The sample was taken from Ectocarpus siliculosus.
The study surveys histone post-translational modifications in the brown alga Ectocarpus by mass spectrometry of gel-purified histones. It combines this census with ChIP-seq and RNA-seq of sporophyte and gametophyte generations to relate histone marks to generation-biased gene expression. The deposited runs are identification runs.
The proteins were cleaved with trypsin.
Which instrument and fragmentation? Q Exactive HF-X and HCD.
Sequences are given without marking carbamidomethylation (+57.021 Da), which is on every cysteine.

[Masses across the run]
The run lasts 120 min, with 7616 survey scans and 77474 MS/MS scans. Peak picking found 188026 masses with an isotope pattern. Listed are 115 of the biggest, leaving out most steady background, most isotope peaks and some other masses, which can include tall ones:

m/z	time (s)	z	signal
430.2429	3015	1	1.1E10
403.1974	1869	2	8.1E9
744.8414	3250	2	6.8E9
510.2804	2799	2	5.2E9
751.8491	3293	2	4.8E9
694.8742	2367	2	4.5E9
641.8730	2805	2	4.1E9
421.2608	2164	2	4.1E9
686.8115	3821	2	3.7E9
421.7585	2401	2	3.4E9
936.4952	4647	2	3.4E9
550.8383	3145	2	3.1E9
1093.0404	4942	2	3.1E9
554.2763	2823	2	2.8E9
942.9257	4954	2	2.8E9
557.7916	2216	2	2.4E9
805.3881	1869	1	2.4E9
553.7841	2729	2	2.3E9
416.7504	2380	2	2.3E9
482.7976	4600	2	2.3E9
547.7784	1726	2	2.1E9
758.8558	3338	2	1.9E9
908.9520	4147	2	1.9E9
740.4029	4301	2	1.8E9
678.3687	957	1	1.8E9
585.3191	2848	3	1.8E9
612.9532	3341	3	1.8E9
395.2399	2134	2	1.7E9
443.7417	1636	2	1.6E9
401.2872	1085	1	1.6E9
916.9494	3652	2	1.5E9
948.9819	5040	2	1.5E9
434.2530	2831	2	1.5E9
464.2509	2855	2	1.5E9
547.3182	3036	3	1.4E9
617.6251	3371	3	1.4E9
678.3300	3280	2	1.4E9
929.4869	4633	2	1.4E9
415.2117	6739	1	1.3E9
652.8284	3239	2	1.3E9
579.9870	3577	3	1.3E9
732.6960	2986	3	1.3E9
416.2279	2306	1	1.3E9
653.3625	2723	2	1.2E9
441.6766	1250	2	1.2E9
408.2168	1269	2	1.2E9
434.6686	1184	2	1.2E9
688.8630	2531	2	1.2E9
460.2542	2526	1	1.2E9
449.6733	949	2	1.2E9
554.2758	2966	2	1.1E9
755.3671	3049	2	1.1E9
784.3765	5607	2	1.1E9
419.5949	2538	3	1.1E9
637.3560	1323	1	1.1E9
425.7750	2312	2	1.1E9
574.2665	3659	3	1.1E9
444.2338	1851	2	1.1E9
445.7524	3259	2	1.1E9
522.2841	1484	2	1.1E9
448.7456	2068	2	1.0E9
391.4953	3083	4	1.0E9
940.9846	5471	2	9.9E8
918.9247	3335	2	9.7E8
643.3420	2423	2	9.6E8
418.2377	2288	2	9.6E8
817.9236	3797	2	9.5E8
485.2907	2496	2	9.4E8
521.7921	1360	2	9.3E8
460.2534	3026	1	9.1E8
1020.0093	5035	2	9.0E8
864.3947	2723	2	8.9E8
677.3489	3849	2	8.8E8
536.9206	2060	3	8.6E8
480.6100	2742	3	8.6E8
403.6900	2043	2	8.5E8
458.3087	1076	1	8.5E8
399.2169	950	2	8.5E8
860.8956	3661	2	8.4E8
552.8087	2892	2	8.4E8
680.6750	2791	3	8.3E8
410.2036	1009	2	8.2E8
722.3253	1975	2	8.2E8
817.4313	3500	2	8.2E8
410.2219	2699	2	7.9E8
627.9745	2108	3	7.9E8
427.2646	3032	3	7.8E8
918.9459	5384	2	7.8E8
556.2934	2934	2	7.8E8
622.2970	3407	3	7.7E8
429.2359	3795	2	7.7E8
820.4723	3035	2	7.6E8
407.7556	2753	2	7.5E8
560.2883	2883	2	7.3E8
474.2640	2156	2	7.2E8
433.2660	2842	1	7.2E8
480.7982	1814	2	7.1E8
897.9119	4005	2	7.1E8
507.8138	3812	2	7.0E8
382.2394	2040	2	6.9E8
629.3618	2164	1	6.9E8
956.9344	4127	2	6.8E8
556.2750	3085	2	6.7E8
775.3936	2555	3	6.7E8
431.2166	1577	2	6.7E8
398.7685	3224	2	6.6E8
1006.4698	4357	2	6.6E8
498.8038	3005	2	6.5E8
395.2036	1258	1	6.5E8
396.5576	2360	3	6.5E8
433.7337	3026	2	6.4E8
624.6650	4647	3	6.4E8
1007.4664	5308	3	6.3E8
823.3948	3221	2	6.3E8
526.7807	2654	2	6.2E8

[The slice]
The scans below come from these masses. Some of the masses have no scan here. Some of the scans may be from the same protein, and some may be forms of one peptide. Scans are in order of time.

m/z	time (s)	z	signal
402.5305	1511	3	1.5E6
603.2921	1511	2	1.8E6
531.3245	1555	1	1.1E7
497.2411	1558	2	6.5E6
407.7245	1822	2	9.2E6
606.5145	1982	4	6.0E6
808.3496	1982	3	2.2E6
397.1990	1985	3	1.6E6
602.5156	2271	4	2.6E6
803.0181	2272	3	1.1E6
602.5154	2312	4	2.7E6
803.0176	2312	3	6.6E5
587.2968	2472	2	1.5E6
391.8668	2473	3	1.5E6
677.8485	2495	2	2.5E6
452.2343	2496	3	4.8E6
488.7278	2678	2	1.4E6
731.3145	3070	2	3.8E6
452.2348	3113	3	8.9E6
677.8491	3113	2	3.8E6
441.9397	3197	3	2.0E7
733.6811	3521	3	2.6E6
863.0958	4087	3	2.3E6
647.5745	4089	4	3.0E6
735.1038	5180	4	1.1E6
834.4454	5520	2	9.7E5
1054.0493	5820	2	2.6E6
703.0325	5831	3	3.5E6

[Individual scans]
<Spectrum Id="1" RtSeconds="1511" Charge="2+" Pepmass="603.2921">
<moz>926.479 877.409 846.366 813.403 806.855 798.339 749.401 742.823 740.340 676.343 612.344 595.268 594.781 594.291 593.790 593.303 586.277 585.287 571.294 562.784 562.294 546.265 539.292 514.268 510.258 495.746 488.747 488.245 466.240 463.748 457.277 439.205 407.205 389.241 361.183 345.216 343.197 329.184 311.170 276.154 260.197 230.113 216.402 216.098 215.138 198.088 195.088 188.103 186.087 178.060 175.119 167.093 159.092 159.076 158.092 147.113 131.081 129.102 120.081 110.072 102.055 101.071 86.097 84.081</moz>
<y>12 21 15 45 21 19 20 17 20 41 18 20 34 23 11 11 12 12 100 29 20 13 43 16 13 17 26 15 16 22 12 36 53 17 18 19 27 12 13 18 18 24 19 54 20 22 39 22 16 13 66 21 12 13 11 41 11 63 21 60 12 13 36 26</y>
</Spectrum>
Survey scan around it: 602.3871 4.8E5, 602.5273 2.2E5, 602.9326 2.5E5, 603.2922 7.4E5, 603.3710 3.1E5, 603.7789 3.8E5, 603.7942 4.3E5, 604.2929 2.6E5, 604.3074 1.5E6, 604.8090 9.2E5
Marked peaks: y1 +R 175.119; y5 593.303; y6 +M[+15.9949] 740.340; y7 +H 877.409; y7(2+) 439.205; y8(2+) +L 495.746; y9(2+) +T 546.265; b2 +NT 216.098; b3 +L 329.184; b4 +H 466.240; y1-NH3 158.092; y6-CH4SO 676.343; y7-CH4SO 813.403; y7-CH4SO(2+) 407.205; y8-CH4SO(2+) 463.748; y9-CH4SO(2+) 514.268; b2-H2O 198.088; b3-H2O 311.170; b5-H2O 595.268; a2 188.103; precursor-CH4SO(2+) 571.294; precursor-H2O(2+) 594.291; precursor-NH3(2+) 594.781; immonium L/I 86.097; immonium H 110.072
Peptide: NTLHM[+15.9949]LM[+15.9949]GTR
ID confidence: almost certain, 99%

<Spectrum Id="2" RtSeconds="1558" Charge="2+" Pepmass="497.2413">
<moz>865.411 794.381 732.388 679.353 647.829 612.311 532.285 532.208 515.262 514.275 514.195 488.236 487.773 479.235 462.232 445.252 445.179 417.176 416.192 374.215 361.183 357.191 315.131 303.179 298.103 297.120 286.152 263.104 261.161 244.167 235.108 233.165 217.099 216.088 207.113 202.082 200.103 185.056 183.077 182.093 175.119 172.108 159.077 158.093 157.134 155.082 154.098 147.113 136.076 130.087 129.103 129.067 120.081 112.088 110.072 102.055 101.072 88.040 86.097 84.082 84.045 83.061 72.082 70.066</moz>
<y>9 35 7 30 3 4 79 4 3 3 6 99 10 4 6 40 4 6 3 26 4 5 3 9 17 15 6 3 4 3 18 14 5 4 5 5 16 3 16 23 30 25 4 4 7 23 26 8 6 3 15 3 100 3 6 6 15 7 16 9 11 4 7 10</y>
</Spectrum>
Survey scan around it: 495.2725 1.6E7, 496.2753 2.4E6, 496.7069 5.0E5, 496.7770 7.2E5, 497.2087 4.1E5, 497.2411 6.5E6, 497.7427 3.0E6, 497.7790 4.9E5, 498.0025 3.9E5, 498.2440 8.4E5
Marked peaks: y1 +R 175.119; y2 +Q 303.179; y3 +A 374.215; y4 +A 445.252; y5 +S 532.285; y6 +F 679.353; y7 +D 794.381; y8 +A 865.411; b2 +QA 200.103; b3 +D 315.131; y1-NH3 158.093; y2-NH3 286.152; y3-NH3 357.191; y5-H2O 514.275; y5-NH3 515.262; b2-H2O 182.093; b2-NH3 183.077; b3-H2O 297.120; b3-NH3 298.103; b5-NH3 532.208; a1 101.072; a2 172.108; precursor-H2O(2+) 488.236; internal SA 159.077; internal FS-CO 207.113; internal FS-H2O 217.099; internal FS 235.108; internal DF 263.104; immonium Q-NH3 84.045; immonium D 88.040; immonium R-NH3 112.088; immonium F 120.081
Peptide: QADFSAAQR
ID confidence: almost certain, 99%

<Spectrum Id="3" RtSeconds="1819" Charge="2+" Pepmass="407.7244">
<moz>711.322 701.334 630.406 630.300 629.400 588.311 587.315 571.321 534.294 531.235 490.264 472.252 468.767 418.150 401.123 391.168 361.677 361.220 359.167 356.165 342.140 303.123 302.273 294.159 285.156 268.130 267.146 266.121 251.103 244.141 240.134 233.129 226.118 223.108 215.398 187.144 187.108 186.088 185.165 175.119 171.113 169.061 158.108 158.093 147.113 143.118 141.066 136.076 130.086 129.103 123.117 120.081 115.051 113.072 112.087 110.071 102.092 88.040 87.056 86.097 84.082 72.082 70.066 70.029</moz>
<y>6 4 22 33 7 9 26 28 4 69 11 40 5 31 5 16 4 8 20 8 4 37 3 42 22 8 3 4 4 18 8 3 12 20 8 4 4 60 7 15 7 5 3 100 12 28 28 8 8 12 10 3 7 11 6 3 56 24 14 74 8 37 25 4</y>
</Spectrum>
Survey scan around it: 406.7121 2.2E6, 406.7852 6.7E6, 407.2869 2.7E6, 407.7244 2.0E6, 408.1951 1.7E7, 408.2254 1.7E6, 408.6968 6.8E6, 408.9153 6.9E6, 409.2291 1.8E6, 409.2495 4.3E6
Marked peaks: y1 +R 175.119; y3 +SV 361.220; y4 +E 490.264; y5 +P 587.315; y5(2+) 294.159; b2 +GG 115.051; y1-NH3 158.093; y4-H2O 472.252; y5-H2O(2+) 285.156; a2 87.056; immonium P 70.066; immonium V 72.082; immonium L/I 86.097; immonium R-NH3 112.087
Peptide: GGLPESVR
ID confidence: almost certain, 98%

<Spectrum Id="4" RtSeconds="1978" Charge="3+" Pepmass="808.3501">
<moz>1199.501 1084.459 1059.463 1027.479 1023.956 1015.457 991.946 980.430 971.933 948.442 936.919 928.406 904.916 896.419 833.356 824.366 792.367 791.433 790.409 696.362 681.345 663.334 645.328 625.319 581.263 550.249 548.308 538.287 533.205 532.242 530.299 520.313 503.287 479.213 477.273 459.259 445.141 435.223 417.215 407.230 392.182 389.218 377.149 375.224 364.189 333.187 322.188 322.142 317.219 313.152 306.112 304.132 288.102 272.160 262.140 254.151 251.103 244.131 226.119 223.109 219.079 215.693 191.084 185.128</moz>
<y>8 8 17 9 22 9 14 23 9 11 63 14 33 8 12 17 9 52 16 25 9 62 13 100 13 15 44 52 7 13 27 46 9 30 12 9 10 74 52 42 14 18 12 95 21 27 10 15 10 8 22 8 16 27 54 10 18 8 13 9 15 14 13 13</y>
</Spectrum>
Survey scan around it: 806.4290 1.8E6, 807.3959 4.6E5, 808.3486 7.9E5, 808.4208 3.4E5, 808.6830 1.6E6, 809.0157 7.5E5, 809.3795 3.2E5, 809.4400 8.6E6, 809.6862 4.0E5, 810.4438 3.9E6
Marked peaks: y3 +TGR 333.187; y7 833.356; y9 +NH 1084.459; y10 +D 1199.501; y14(2+) 824.366; y16(2+) +PQ 936.919; y17(2+) +S 980.430; y18(2+) +S 1023.956; y19(2+) +A 1059.463; b3 +GTM[+15.9949] 306.112; b4 +A 377.149; y14-CH4SO(2+) 792.367; y16-CH4SO(2+) 904.916; y16-NH3(2+) 928.406; y17-NH3(2+) 971.933; y18-CH4SO(2+) 991.946; y18-NH3(2+) 1015.457; b3-H2O 288.102; b4-CH4SO 313.152; b6-H2O 533.205
Peptide: GTM[+15.9949]ASSPQSFTLDNHHTM[+15.9949]DTGR
ID confidence: highly likely, 90%

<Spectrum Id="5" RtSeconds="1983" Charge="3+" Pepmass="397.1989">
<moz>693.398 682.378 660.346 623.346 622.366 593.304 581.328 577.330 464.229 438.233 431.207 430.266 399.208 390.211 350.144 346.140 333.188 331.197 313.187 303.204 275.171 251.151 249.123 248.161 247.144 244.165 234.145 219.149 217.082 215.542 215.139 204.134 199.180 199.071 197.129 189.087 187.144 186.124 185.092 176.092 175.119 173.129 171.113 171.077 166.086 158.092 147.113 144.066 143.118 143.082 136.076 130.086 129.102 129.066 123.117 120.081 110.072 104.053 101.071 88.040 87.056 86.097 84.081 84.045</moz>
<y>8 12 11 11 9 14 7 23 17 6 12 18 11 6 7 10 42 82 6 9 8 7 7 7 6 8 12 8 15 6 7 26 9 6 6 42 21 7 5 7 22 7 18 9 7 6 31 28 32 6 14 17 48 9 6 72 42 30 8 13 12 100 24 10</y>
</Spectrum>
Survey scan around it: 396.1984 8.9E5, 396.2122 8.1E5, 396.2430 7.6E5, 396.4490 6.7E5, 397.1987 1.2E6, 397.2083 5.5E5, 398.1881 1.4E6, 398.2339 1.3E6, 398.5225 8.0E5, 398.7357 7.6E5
Marked peaks: y1 +R 175.119; y3 +GT 333.188; y4 +M 464.229; y7(2+) +HM[+15.9949]L 431.207; y1-NH3 158.092; y6-CH4SO 660.346; y7-CH4SO(2+) 399.208; b2-NH3 199.071; a1 87.056; immonium L/I 86.097; immonium M 104.053; immonium H 110.072
Peptide: NTLHM[+15.9949]LMGTR
ID confidence: more likely than not, 75%
Alternatives: NTLHMLM[+15.9949]GTR - less likely, 15%

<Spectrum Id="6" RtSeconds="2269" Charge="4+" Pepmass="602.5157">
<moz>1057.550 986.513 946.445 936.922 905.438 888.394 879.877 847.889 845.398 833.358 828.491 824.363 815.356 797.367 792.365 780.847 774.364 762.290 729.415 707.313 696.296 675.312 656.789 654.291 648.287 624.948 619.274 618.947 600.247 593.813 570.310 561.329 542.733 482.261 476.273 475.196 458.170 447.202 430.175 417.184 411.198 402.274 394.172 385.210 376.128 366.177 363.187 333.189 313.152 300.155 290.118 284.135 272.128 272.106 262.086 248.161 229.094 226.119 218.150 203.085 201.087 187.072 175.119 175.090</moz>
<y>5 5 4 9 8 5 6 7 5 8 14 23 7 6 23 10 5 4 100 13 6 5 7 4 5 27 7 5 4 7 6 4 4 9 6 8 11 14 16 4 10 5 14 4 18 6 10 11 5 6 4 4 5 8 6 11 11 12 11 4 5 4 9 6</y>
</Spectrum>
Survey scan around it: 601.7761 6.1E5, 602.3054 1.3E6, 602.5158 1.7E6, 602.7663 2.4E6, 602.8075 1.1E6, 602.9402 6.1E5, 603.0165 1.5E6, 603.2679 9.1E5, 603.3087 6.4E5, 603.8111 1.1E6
Against scan 4, the neutral mass is about 15.99 Da lighter. The peaks in common include that scan's y3, y7, y14(2+) and y16(2+). Moved by the same mass: that scan's b3 to 290.118.
Marked peaks: y1 +R 175.119; y3 +TG 333.189; y6 +TM[+15.9949]D 696.296; y7 +H 833.358; y7(2+) 417.184; y9(2+) +NH 542.733; y10(2+) +D 600.247; y11(2+) +L 656.789; y12(2+) +T 707.313; y13(2+) +F 780.847; y14(2+) +S 824.363; y15(2+) +Q 888.394; y16(2+) +P 936.922; y16(3+) 624.948; b3 +GTM 290.118; y12-CH4SO(2+) 675.312; y14-CH4SO(2+) 792.365; y15-NH3(2+) 879.877; b3-H2O 272.106; b5-H2O 430.175; internal SPQ 313.152
Peptide: GTMASSPQSFTLDNHHTM[+15.9949]DTGR
ID confidence: almost certain, 99%

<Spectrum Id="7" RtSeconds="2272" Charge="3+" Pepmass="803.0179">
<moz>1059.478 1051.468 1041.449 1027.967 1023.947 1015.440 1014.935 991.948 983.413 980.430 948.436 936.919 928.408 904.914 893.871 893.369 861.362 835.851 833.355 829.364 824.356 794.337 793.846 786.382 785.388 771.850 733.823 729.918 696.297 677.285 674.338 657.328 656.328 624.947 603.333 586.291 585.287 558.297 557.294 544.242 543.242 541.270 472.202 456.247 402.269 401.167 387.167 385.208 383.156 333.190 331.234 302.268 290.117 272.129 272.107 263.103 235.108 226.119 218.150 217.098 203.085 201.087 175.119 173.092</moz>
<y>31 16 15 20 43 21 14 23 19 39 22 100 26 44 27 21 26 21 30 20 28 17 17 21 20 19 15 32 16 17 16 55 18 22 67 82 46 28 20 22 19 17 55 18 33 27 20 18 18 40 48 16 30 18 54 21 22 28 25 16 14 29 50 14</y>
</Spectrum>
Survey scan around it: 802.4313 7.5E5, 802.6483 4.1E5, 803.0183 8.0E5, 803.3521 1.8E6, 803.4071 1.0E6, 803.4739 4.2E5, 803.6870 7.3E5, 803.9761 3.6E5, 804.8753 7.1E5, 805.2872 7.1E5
The same neutral mass as scan 6, in a different charge state and at about the same time. Recurring here: that scan's b3, y1, y3, y6, y7, y14(2+) and y16(2+).
Marked peaks: y1 +R 175.119; y3 +TG 333.190; y6 +TM[+15.9949]D 696.297; y7 +H 833.355; y14(2+) 824.356; y16(2+) +PQ 936.919; y18(2+) +SS 1023.947; y19(2+) +A 1059.478; b3 +GTM 290.117; b18(2+) 980.430; y13-H2O(2+) 771.850; y16-CH4SO(2+) 904.914; y16-NH3(2+) 928.408; y18-CH4SO(2+) 991.948; y18-H2O(2+) 1014.935; y18-NH3(2+) 1015.440; b3-H2O 272.107
Peptide: GTMASSPQSFTLDNHHTM[+15.9949]DTGR
ID confidence: highly likely, 90%

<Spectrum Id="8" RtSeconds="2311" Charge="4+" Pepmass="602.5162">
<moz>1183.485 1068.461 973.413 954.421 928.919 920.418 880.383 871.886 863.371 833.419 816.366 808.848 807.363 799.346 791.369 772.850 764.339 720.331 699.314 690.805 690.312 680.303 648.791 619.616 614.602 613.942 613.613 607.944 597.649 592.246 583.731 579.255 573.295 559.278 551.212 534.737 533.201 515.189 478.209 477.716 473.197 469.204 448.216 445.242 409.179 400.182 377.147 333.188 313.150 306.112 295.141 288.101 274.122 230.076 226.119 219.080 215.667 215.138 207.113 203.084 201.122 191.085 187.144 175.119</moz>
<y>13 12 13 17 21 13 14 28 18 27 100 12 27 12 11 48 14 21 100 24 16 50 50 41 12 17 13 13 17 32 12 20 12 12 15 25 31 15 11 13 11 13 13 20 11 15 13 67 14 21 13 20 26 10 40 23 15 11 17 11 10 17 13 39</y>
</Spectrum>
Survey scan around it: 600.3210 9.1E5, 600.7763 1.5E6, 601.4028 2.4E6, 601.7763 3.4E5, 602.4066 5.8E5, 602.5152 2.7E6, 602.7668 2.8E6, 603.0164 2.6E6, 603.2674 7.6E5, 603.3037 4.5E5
Against scan 4, the neutral mass is about 15.99 Da lighter. Shared peaks include scan 4's b3, b4 and y3. Shifted by that mass, divided by the ion's charge: that scan's y9 to 1068.461, y10 to 1183.485, y14(2+) to 816.366, y16(2+) to 928.919.
Marked peaks: y1 +R 175.119; y3 +TG 333.188; y4 +D 448.216; y5 +M 579.255; y6 +T 680.303; y7(2+) +H 409.179; y8 +H 954.421; y8(2+) 477.716; y9 +N 1068.461; y9(2+) 534.737; y10 +D 1183.485; y10(2+) 592.246; y11(2+) +L 648.791; y12(2+) +T 699.314; y13(2+) +F 772.850; y14(2+) +S 816.366; y16(2+) +PQ 928.919; y16(3+) 619.616; b3 +GTM[+15.9949] 306.112; b4 +A 377.147; b6 +SS 551.212; y7-H2O 799.346; y7-H2O(2+) 400.182; y8-NH3(2+) 469.204; y10-NH3(2+) 583.731; y12-H2O(2+) 690.312; y12-NH3(2+) 690.805; y13-NH3(2+) 764.339; y14-H2O(2+) 807.363; y15-NH3(2+) 871.886; b3-H2O 288.101; b4-CH4SO 313.150; b6-H2O 533.201; internal TL-CO 187.144; internal M[+15.9949]A-CO 191.085; internal TL 215.138; internal M[+15.9949]A 219.080; internal PQ 226.119; internal DN 230.076
Peptide: GTM[+15.9949]ASSPQSFTLDNHHTMDTGR
ID confidence: almost certain, 99%
Looks chimeric with: MAAVIM[+15.9949]GAPGSGK, 2+, precursor 603.30. Ions: b2 203.084; b3 274.122; y5 445.242; y7 573.295; y8 720.331; y9 833.419

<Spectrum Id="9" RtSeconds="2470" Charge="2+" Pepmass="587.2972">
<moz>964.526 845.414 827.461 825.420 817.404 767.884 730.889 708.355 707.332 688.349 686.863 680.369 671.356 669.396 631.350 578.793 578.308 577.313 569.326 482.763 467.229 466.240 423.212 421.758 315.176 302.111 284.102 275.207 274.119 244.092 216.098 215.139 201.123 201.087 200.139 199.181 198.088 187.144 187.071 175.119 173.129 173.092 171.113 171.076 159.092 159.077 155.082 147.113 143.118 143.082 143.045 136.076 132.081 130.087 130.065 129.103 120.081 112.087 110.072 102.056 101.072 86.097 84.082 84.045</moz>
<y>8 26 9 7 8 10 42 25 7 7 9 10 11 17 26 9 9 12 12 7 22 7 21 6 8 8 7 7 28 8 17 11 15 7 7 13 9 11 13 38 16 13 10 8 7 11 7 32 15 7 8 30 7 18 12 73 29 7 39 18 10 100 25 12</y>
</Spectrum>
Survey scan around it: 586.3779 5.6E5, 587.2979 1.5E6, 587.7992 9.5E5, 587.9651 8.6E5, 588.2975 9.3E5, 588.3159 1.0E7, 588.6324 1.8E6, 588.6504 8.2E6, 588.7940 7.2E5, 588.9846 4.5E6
Compared with scan 1, this peptide measures about 31.99 Da lighter. Recurring here: that scan's b2, b4 and y1. Shifted by that mass, divided by the ion's charge: scan 1's y6 to 708.355, y7 to 845.414, y7(2+) to 423.212.
Marked peaks: y1 +R 175.119; y5 577.313; y6 +M 708.355; y7 +H 845.414; y7(2+) 423.212; b2 +NT 216.098; b4 +LH 466.240; y3-H2O 315.176; b2-H2O 198.088; immonium L/I 86.097; immonium H 110.072; immonium R-NH3 112.087
Peptide: NTLHMLMGTR
ID confidence: almost certain, 99%

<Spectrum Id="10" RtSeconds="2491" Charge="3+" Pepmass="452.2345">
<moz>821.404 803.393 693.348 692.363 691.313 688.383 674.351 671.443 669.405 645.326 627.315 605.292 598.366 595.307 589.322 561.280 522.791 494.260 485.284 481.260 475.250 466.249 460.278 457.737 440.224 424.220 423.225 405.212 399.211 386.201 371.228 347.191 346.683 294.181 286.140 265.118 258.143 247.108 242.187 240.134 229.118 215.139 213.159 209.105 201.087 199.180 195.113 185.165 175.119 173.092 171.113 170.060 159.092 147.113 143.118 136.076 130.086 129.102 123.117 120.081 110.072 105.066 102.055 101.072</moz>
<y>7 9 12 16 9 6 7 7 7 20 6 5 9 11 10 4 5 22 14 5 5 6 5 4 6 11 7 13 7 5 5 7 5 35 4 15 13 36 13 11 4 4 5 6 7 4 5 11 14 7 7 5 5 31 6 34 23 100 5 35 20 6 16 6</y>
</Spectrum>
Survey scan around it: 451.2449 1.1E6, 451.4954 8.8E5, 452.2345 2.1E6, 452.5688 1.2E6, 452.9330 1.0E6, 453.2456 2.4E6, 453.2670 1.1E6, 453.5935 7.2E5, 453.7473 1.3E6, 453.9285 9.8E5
Marked peaks: y1 +K 147.113; y2 +F 294.181; y3 +E 423.225; y4 +A 494.260; y5 +T 595.307; y6 +P 692.363; y6(2+) 346.683; y7 +E 821.404; y8(2+) +K 475.250; y1-H2O 129.102; y1-NH3 130.086; y3-H2O 405.212; y6-H2O 674.351; y7-H2O 803.393; y8-H2O(2+) 466.249; y9-H2O(2+) 522.791; b5-H2O 645.326; b8-H2O(2+) 457.737; a1 102.055; a2 265.118; internal TA 173.092; internal AE 201.087; internal KE-H2O 240.134; internal LK 242.187; internal KE 258.143; internal LKE 371.228; immonium F 120.081; immonium Y 136.076
Peptide: EYLKEPTAEFK
ID confidence: almost certain, 99%
Looks chimeric with: VRTQLAVEIAEK, 3+, precursor 452.93. Ions: y3 347.191; y4 460.278; b4 485.284; y5 589.322; b5 598.366; b6 669.405; y6 688.383

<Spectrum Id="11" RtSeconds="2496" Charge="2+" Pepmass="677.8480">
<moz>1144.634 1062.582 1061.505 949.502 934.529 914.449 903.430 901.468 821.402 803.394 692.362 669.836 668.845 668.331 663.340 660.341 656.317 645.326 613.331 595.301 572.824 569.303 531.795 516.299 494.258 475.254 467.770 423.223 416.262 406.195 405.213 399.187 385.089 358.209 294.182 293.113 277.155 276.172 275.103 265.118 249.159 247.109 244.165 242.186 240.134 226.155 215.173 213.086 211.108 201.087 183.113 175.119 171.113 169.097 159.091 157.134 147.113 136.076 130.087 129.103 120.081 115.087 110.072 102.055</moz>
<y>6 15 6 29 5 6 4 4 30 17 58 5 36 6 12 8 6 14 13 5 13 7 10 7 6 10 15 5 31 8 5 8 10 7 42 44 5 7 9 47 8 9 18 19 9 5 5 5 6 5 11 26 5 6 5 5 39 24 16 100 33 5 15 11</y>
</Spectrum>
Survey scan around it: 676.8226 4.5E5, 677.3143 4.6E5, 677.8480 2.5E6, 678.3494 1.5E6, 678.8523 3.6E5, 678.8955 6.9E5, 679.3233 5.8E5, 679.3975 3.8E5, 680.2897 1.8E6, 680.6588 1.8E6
The same neutral mass as scan 10, at another charge and at about the same time. Recurring here: scan 10's y1, y2, y3, y4, y5, y6, y7 and y8(2+).
Marked peaks: y1 +K 147.113; y2 +F 294.182; y3 +E 423.223; y4 +A 494.258; y5 +T 595.301; y6 +P 692.362; y7 +E 821.402; y8 +K 949.502; y8(2+) 475.254; y9 +L 1062.582; y9(2+) 531.795; y10(2+) +Y 613.331; b2 +EY 293.113; b3 +L 406.195; b5 +KE 663.340; b9 1061.505; y1-H2O 129.103; y1-NH3 130.087; y2-H2O 276.172; y2-NH3 277.155; y3-H2O 405.213; y7-H2O 803.394; b2-H2O 275.103; b5-H2O 645.326; a1 102.055; a2 265.118; precursor-H2O(2+) 668.845; internal AE 201.087; internal LK 242.186; internal EPTA 399.187; immonium F 120.081; immonium Y 136.076
Peptide: EYLKEPTAEFK
ID confidence: almost certain, 99%

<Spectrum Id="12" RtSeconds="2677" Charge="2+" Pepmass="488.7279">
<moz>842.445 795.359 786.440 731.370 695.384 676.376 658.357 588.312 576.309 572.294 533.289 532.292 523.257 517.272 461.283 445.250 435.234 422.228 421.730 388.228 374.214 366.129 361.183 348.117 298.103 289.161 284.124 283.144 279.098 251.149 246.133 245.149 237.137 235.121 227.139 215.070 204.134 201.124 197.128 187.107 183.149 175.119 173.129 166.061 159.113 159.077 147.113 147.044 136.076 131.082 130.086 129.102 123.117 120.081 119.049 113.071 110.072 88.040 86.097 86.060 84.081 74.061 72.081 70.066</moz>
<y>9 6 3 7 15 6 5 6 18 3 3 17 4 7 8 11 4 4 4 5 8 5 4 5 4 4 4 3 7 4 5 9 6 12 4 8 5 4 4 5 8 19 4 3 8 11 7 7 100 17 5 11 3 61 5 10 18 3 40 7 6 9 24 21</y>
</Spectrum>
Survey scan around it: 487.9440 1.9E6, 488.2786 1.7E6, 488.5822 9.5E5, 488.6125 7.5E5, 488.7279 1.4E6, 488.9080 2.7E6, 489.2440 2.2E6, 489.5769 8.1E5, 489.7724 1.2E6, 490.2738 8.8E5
Against scan 2, this peptide measures about 17.03 Da lighter. Recurring here: that scan's y1, y3 and y4. Shifted by that mass: that scan's b3 to 298.103.
Marked peaks: y1 +R 175.119; y3 +AQ 374.214; y4 +A 445.250; b3 +[-17.0265]-QAD 298.103; immonium D 88.040; immonium F 120.081
Peptide: [-17.0265]-QADFSAAQR
ID confidence: almost certain, 99%

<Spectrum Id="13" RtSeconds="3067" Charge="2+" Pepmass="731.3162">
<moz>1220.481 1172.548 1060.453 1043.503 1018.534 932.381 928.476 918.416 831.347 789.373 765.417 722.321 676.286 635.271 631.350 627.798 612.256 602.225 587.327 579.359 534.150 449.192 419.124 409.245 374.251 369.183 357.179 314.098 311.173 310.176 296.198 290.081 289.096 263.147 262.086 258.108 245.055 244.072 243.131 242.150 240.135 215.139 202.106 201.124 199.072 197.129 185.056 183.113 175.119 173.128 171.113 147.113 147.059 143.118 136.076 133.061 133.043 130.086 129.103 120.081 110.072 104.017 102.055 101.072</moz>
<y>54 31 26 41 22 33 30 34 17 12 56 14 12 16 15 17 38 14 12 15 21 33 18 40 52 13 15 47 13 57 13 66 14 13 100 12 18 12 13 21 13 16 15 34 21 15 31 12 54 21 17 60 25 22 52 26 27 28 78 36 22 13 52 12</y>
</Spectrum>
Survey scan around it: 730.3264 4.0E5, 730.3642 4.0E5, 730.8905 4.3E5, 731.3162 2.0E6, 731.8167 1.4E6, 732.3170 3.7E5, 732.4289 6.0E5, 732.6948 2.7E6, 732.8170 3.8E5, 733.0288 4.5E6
Marked peaks: no assignments
Peptide: no peptide assigned

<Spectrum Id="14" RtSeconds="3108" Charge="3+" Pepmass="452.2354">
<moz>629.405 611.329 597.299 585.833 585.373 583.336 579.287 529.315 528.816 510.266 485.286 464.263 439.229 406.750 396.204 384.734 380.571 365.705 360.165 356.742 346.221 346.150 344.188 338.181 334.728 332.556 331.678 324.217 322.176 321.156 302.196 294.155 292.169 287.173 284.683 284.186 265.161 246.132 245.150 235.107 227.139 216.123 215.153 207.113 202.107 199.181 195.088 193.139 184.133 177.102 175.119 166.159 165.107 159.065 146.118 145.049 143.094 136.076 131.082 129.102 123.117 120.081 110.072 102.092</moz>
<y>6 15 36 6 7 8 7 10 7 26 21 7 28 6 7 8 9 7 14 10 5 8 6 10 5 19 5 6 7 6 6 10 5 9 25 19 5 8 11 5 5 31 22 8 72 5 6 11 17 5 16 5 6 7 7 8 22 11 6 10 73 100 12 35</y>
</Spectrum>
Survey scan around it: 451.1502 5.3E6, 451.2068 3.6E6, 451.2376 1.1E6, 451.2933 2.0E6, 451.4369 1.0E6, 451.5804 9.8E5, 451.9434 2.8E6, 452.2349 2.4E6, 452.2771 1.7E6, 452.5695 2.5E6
Marked peaks: y1 +R 175.119; y2 +Y 338.181; y3 +T 439.229; y4 +A 510.266; y5 +S 597.299; b3 +VGH 294.155; b5 +IG 464.263; b6 +F 611.329; y2-NH3 321.156; y5-H2O 579.287; a2 129.102; a6 583.336; immonium H 110.072; immonium F 120.081; immonium Y 136.076
Peptide: VGHIGFFSATYR
ID confidence: almost certain, 99%

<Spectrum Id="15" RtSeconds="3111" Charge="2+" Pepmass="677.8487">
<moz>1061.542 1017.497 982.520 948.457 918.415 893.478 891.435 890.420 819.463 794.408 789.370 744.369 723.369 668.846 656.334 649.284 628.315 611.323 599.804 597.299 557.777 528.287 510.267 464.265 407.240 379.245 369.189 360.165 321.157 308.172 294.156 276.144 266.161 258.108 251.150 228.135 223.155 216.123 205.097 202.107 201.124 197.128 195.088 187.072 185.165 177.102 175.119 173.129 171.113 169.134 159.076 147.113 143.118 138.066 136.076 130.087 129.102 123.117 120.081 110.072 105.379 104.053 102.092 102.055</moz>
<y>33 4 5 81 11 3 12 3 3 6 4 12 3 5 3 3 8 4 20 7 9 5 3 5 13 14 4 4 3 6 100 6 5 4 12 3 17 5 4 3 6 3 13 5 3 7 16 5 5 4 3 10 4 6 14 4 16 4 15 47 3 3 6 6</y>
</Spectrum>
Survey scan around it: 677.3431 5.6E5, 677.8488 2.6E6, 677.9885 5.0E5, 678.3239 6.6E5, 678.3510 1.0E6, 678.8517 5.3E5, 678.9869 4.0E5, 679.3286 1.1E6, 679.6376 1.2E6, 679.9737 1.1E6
Same neutral mass as scan 14, at another charge and at about the same time. Recurring here: scan 14's b3, b5, y1, y4 and y5.
Marked peaks: y1 +R 175.119; y4 +ATY 510.267; y5 +S 597.299; y6 +F 744.369; y7 +F 891.435; y8 +G 948.457; y9 +I 1061.542; y10(2+) +H 599.804; y11(2+) +G 628.315; b3 +VGH 294.156; b4 +I 407.240; b5 +G 464.265; y2-NH3 321.157; b3-H2O 276.144; a2 129.102; a3 266.161; a4 379.245; precursor-H2O(2+) 668.846; internal IG-CO 143.118; internal SA 159.076; internal IG 171.113; internal GF-CO 177.102; internal GH 195.088; internal GF 205.097; internal HI-CO 223.155; internal HI 251.150; internal GHI 308.172; immonium H 110.072; immonium F 120.081; immonium Y 136.076
Peptide: VGHIGFFSATYR
ID confidence: almost certain, 99%

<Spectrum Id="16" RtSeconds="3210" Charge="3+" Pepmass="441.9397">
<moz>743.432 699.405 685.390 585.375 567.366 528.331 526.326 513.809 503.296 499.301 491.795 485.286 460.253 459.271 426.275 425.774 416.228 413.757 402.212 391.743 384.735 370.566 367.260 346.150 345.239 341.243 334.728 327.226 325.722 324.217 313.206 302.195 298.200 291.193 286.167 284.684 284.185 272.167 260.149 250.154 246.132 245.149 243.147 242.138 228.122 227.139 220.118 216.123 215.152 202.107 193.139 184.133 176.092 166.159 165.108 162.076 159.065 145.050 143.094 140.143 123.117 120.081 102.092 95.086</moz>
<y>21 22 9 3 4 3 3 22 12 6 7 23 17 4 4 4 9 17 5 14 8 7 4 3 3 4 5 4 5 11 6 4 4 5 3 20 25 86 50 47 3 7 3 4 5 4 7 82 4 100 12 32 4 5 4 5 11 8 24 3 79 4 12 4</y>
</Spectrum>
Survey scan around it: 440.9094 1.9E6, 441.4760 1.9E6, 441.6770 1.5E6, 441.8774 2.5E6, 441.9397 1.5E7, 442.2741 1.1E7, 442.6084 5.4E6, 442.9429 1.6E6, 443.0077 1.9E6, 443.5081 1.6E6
Marked peaks: no assignments
Peptide: no peptide assigned

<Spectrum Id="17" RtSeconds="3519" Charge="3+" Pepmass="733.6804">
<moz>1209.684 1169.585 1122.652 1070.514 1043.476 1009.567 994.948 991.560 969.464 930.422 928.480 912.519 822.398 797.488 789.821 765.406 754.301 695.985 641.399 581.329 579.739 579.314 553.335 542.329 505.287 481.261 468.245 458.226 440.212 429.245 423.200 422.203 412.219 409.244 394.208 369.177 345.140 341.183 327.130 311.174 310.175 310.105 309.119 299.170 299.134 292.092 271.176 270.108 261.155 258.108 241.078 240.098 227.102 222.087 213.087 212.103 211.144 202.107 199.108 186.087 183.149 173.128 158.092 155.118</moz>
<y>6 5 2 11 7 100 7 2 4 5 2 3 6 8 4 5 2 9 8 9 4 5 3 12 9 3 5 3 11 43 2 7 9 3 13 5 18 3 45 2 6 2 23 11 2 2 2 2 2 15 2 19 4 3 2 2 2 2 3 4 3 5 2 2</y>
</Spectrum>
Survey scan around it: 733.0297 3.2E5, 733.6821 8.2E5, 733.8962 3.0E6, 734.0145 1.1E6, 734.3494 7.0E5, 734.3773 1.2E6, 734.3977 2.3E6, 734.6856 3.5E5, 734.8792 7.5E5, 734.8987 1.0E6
Marked peaks: y2 +YK 310.175; y3 +V 409.244; y7 765.406; y8 +Y 928.480; y15(2+) 930.422; y16(2+) +E 994.948; y17(2+) +P 1043.476; y17(3+) 695.985; b2 +LP 211.144; a2 183.149
Peptide: LPELER[+14.0157]DCEDYGEAVVYK
ID confidence: less likely, 10%
Alternatives: LPELERD[+14.0157]CEDYGEAVVYK - less likely, 10%; LPELERDCED[+14.0157]YGEAVVYK - less likely, 10%; LPELE[+14.0157]RDCEDYGEAVVYK - less likely, 5%

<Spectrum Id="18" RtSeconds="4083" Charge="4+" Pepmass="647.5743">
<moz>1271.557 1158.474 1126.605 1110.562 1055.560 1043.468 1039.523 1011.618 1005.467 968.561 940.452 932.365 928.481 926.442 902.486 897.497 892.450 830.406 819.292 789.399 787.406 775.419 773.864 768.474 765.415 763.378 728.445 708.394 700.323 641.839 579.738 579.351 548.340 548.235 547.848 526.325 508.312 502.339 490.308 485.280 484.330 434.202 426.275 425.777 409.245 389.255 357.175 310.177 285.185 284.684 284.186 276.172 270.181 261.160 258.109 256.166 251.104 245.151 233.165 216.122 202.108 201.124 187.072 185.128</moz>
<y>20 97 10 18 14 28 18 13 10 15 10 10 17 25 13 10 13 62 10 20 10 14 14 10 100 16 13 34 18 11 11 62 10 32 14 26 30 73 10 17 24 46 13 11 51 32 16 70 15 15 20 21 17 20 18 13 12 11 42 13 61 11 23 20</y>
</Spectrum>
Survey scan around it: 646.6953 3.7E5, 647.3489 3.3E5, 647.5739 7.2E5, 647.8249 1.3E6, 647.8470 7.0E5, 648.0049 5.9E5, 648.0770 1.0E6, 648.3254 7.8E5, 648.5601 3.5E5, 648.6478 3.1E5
Marked peaks: y2 +YK 310.177; y3 +V 409.245; y4 +V 508.312; y5 +A 579.351; y6 +E 708.394; y7 +G 765.415; y8 +Y 928.481; y17(2+) 1043.468; b2 +LF 261.160; b3 +K 389.255; b4 +L 502.339; b13(2+) 830.406; b15(2+) +YG 940.452; b4-H2O 484.330; a2 233.165; internal GE 187.072; internal GEA 258.109; internal AVV 270.181; internal FK 276.172; internal GEAV 357.175
Peptide: LFKLPELERDCED[+14.0157]YGEAVVYK
ID confidence: less likely, 20%
Alternatives: LFKLPELER[+14.0157]DCEDYGEAVVYK - less likely, 20%; LFKLPELERD[+14.0157]CEDYGEAVVYK - less likely, 20%; LFKLPELE[+14.0157]RDCEDYGEAVVYK - less likely, 10%

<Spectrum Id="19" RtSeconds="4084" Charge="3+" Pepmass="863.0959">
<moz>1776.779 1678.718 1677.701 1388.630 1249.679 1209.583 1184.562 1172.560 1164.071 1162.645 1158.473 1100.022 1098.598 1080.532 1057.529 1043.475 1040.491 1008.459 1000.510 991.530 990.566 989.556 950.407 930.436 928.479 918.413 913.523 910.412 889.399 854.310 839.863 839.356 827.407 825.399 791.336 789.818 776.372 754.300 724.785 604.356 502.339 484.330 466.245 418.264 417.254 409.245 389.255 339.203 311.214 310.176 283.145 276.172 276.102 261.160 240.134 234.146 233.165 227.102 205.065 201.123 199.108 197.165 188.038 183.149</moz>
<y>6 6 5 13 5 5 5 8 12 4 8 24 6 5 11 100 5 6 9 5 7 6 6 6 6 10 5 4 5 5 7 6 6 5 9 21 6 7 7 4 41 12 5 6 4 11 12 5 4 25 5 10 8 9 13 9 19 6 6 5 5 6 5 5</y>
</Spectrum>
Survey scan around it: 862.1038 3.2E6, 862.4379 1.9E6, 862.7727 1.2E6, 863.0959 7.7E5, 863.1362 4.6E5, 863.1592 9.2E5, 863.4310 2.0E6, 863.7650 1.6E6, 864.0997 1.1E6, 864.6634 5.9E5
Marked peaks: no assignments
Peptide: unassigned

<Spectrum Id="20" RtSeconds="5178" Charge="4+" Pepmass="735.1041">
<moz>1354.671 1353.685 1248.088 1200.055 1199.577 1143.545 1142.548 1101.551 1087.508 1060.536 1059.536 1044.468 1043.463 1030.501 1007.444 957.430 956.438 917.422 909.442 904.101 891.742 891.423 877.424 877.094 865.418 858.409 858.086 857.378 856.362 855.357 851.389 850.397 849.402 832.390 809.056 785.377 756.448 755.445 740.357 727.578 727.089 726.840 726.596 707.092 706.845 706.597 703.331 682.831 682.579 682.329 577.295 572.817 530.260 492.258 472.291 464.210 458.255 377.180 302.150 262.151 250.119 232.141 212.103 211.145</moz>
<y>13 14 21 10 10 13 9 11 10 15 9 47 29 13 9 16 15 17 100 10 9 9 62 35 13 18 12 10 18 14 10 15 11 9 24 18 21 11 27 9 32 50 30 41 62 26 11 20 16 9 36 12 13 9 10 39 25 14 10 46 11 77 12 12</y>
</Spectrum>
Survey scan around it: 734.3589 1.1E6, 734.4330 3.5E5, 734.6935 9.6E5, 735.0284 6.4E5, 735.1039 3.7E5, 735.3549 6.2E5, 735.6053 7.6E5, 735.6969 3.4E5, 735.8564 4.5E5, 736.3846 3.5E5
Marked peaks: no assignments
Peptide: unknown

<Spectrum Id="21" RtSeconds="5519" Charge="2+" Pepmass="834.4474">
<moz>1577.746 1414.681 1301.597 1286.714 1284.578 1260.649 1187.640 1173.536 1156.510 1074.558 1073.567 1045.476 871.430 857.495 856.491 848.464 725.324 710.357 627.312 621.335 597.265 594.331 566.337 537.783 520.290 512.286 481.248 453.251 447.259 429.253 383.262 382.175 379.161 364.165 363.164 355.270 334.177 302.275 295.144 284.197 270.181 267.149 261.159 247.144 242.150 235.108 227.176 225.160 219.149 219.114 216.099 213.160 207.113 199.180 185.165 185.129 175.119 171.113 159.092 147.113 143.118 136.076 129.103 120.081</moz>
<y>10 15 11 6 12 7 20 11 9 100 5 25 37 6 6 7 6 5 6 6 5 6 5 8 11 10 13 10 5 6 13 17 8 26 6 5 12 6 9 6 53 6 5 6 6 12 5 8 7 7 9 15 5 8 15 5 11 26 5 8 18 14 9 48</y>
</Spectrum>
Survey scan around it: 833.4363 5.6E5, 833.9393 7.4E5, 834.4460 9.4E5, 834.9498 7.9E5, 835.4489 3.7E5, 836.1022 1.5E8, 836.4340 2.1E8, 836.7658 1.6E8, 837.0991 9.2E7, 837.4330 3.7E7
Marked peaks: y1 +R 175.119; y4 +PTF 520.290; y5 +T 621.335; y7 +NL 848.464; y9 +PE 1074.558; y9(2+) 537.783; y10 +L 1187.640; y11 +V 1286.714; b2 +FS 235.108; b3 +F 382.175; b4 +V 481.248; b5 +L 594.331; b3-H2O 364.165; a2 207.113; a4 453.251; a5 566.337; internal SFV 334.177; internal SFVL 447.259; immonium F 120.081
Peptide: FSFVLPENLTPTFR
ID confidence: almost certain, 99%

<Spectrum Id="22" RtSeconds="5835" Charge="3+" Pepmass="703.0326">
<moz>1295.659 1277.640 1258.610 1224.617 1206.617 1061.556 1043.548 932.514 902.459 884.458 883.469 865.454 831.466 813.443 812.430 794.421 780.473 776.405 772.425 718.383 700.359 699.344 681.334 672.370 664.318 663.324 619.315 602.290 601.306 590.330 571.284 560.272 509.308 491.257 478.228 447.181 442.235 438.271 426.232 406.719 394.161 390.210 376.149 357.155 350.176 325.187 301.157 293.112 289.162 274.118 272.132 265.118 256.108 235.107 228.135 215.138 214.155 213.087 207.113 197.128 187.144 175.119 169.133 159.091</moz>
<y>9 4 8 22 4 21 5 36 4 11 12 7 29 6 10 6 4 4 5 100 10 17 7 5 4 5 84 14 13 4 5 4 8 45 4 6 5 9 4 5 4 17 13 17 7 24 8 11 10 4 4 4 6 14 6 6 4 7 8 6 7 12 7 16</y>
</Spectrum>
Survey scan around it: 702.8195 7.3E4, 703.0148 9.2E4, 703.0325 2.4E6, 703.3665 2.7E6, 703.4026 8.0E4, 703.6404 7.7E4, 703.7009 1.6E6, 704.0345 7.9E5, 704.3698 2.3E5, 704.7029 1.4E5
Marked peaks: y1 +R 175.119; y2 +N 289.162; y3 +T 390.210; y4 +T 491.257; y5 +Q 619.315; y6 +V 718.383; y7 +L 831.466; y8 +T 932.514; y9 +E 1061.556; y10 +Y 1224.617; y11 +A 1295.659; b2 +WS 274.118; b5 +TPV 571.284; b6 +Q 699.344; b7 +I 812.430; b8 +A 883.469; y2-NH3 272.132; y5-H2O 601.306; y5-NH3 602.290; y5-H2O(2+) 301.157; y9-H2O 1043.548; y10-H2O 1206.617; y11-H2O 1277.640; b2-H2O 256.108; b3-H2O 357.155; b6-H2O 681.334; b7-H2O 794.421; b8-H2O 865.454; b11-H2O 1258.610; internal PV-CO 169.133; internal TL-CO 187.144; internal PV 197.128; internal AY-CO 207.113; internal TL 215.138; internal VQ 228.135; internal AY 235.107; internal YE-CO 265.118; internal YE 293.112; internal PVQ 325.187; internal YET-H2O 376.149; internal YET 394.161; internal TPVQ 426.232; internal PVQI 438.271; internal PVQIA 509.308; internal PVQIAY 672.370; immonium W 159.091
Peptide: WSTPVQIAYETLVQTTNR
ID confidence: almost certain, 99%

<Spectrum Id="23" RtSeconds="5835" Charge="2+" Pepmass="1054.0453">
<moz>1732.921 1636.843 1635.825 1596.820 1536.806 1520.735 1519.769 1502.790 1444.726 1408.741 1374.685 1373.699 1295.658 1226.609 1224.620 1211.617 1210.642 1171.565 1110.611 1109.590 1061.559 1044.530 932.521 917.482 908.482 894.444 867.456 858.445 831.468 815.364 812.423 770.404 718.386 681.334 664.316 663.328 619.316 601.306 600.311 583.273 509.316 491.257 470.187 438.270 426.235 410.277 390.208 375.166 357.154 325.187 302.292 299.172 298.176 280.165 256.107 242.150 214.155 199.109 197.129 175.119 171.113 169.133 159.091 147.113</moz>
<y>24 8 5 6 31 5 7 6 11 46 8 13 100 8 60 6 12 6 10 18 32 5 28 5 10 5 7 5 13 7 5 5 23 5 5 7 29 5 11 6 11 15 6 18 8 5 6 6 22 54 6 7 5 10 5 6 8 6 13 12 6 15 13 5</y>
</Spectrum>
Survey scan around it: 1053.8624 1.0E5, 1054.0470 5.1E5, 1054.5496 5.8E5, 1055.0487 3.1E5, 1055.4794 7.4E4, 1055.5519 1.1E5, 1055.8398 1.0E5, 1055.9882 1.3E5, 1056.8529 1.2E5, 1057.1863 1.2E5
Same neutral mass as scan 22, at another charge and at about the same time. The peaks in common include that scan's y4, y5, y6, y7, y8, y9, y10 and y11.
Marked peaks: y1 +R 175.119; y3 +TN 390.208; y4 +T 491.257; y5 +Q 619.316; y6 +V 718.386; y7 +L 831.468; y8 +T 932.521; y9 +E 1061.559; y10 +Y 1224.620; y11 +A 1295.658; y12 +I 1408.741; y13 +Q 1536.806; y15 +PV 1732.921; y16(2+) +T 917.482; b3 +WST 375.166; b7 812.423; y5-H2O 601.306; y9-NH3 1044.530; y13-NH3 1519.769; y15-NH3(2+) 858.445; y16-H2O(2+) 908.482; b2-H2O 256.107; b3-H2O 357.154; b6-H2O 681.334; internal PV-CO 169.133; internal TP-CO 171.113; internal PV 197.129; internal TP 199.109; internal QI-CO 214.155; internal QI 242.150; internal TPV-H2O 280.165; internal TPV 298.176; internal PVQ 325.187; internal TPVQ 426.235; internal PVQI 438.270; immonium W 159.091
Peptide: WSTPVQIAYETLVQTTNR
ID confidence: almost certain, 99%
Looks chimeric with: SALMFLAYTPLEGIPQAER, 2+, precursor 1054.05. Ions: y5 600.311; y10 1109.590; y11 1210.642; y12 1373.699

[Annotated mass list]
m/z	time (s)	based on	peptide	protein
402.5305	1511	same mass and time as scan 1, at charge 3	NTLHM[+15.9949]LM[+15.9949]GTR	Arsenite methyltransferase (D7FNT5)
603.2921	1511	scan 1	NTLHM[+15.9949]LM[+15.9949]GTR	Arsenite methyltransferase (D7FNT5)
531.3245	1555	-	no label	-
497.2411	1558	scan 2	QADFSAAQR	Uncharacterized protein (D7FRY6)
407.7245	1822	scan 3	GGLPESVR	Uncharacterized protein (D7FRY6)
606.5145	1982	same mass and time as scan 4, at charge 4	GTM[+15.9949]ASSPQSFTLDNHHTM[+15.9949]DTGR	Arsenite methyltransferase (D7FNT5)
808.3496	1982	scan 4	GTM[+15.9949]ASSPQSFTLDNHHTM[+15.9949]DTGR	Arsenite methyltransferase (D7FNT5)
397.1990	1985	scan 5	NTLHM[+15.9949]LMGTR (site uncertain)	Arsenite methyltransferase (D7FNT5)
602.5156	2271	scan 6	GTMASSPQSFTLDNHHTM[+15.9949]DTGR	Arsenite methyltransferase (D7FNT5)
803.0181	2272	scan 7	GTMASSPQSFTLDNHHTM[+15.9949]DTGR	Arsenite methyltransferase (D7FNT5)
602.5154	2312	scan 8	GTM[+15.9949]ASSPQSFTLDNHHTMDTGR	Arsenite methyltransferase (D7FNT5)
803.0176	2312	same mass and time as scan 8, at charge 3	GTM[+15.9949]ASSPQSFTLDNHHTMDTGR	Arsenite methyltransferase (D7FNT5)
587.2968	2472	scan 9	NTLHMLMGTR	Arsenite methyltransferase (D7FNT5)
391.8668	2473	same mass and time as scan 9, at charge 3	NTLHMLMGTR	Arsenite methyltransferase (D7FNT5)
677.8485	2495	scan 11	EYLKEPTAEFK	Uncharacterized protein (D7FRY6)
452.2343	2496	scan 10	EYLKEPTAEFK	Uncharacterized protein (D7FRY6)
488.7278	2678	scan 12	[-17.0265]-QADFSAAQR	Uncharacterized protein (D7FRY6)
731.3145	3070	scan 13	no label	-
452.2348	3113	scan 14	VGHIGFFSATYR	Arsenite methyltransferase (D7FNT5)
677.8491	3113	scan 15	VGHIGFFSATYR	Arsenite methyltransferase (D7FNT5)
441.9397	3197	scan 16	no label	-
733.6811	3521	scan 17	LPELER[+14.0157]DCEDYGEAVVYK (only a guess)	Arsenite methyltransferase (D7FNT5), if the peptide is right
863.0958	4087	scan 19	no label	-
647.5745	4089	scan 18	LFKLPELERDCED[+14.0157]YGEAVVYK (only a guess)	Arsenite methyltransferase (D7FNT5), if the peptide is right
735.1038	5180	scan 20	no label	-
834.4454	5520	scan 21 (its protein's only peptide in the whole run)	FSFVLPENLTPTFR	Uncharacterized protein (D8LDZ5) (rests on one peptide)
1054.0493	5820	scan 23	WSTPVQIAYETLVQTTNR	Uncharacterized protein (D7FRY6)
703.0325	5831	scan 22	WSTPVQIAYETLVQTTNR	Uncharacterized protein (D7FRY6)

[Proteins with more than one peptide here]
- Scans 1, 4, 5, 6, 7, 8, 9, 14 and 15: 3 peptides of Arsenite methyltransferase (Esi_0180_0016, D7FNT5). These scans cover residues 315-326, 348-369 and 376-385 of its 439 residues. Scans 17 and 18 may belong here too.
- Scans 2, 3, 10, 11, 12, 22 and 23: 4 peptides of Uncharacterized protein (Esi_0223_0035, D7FRY6). These scans cover residues 82-92, 98-106, 143-150 and 171-188 of its 197 residues.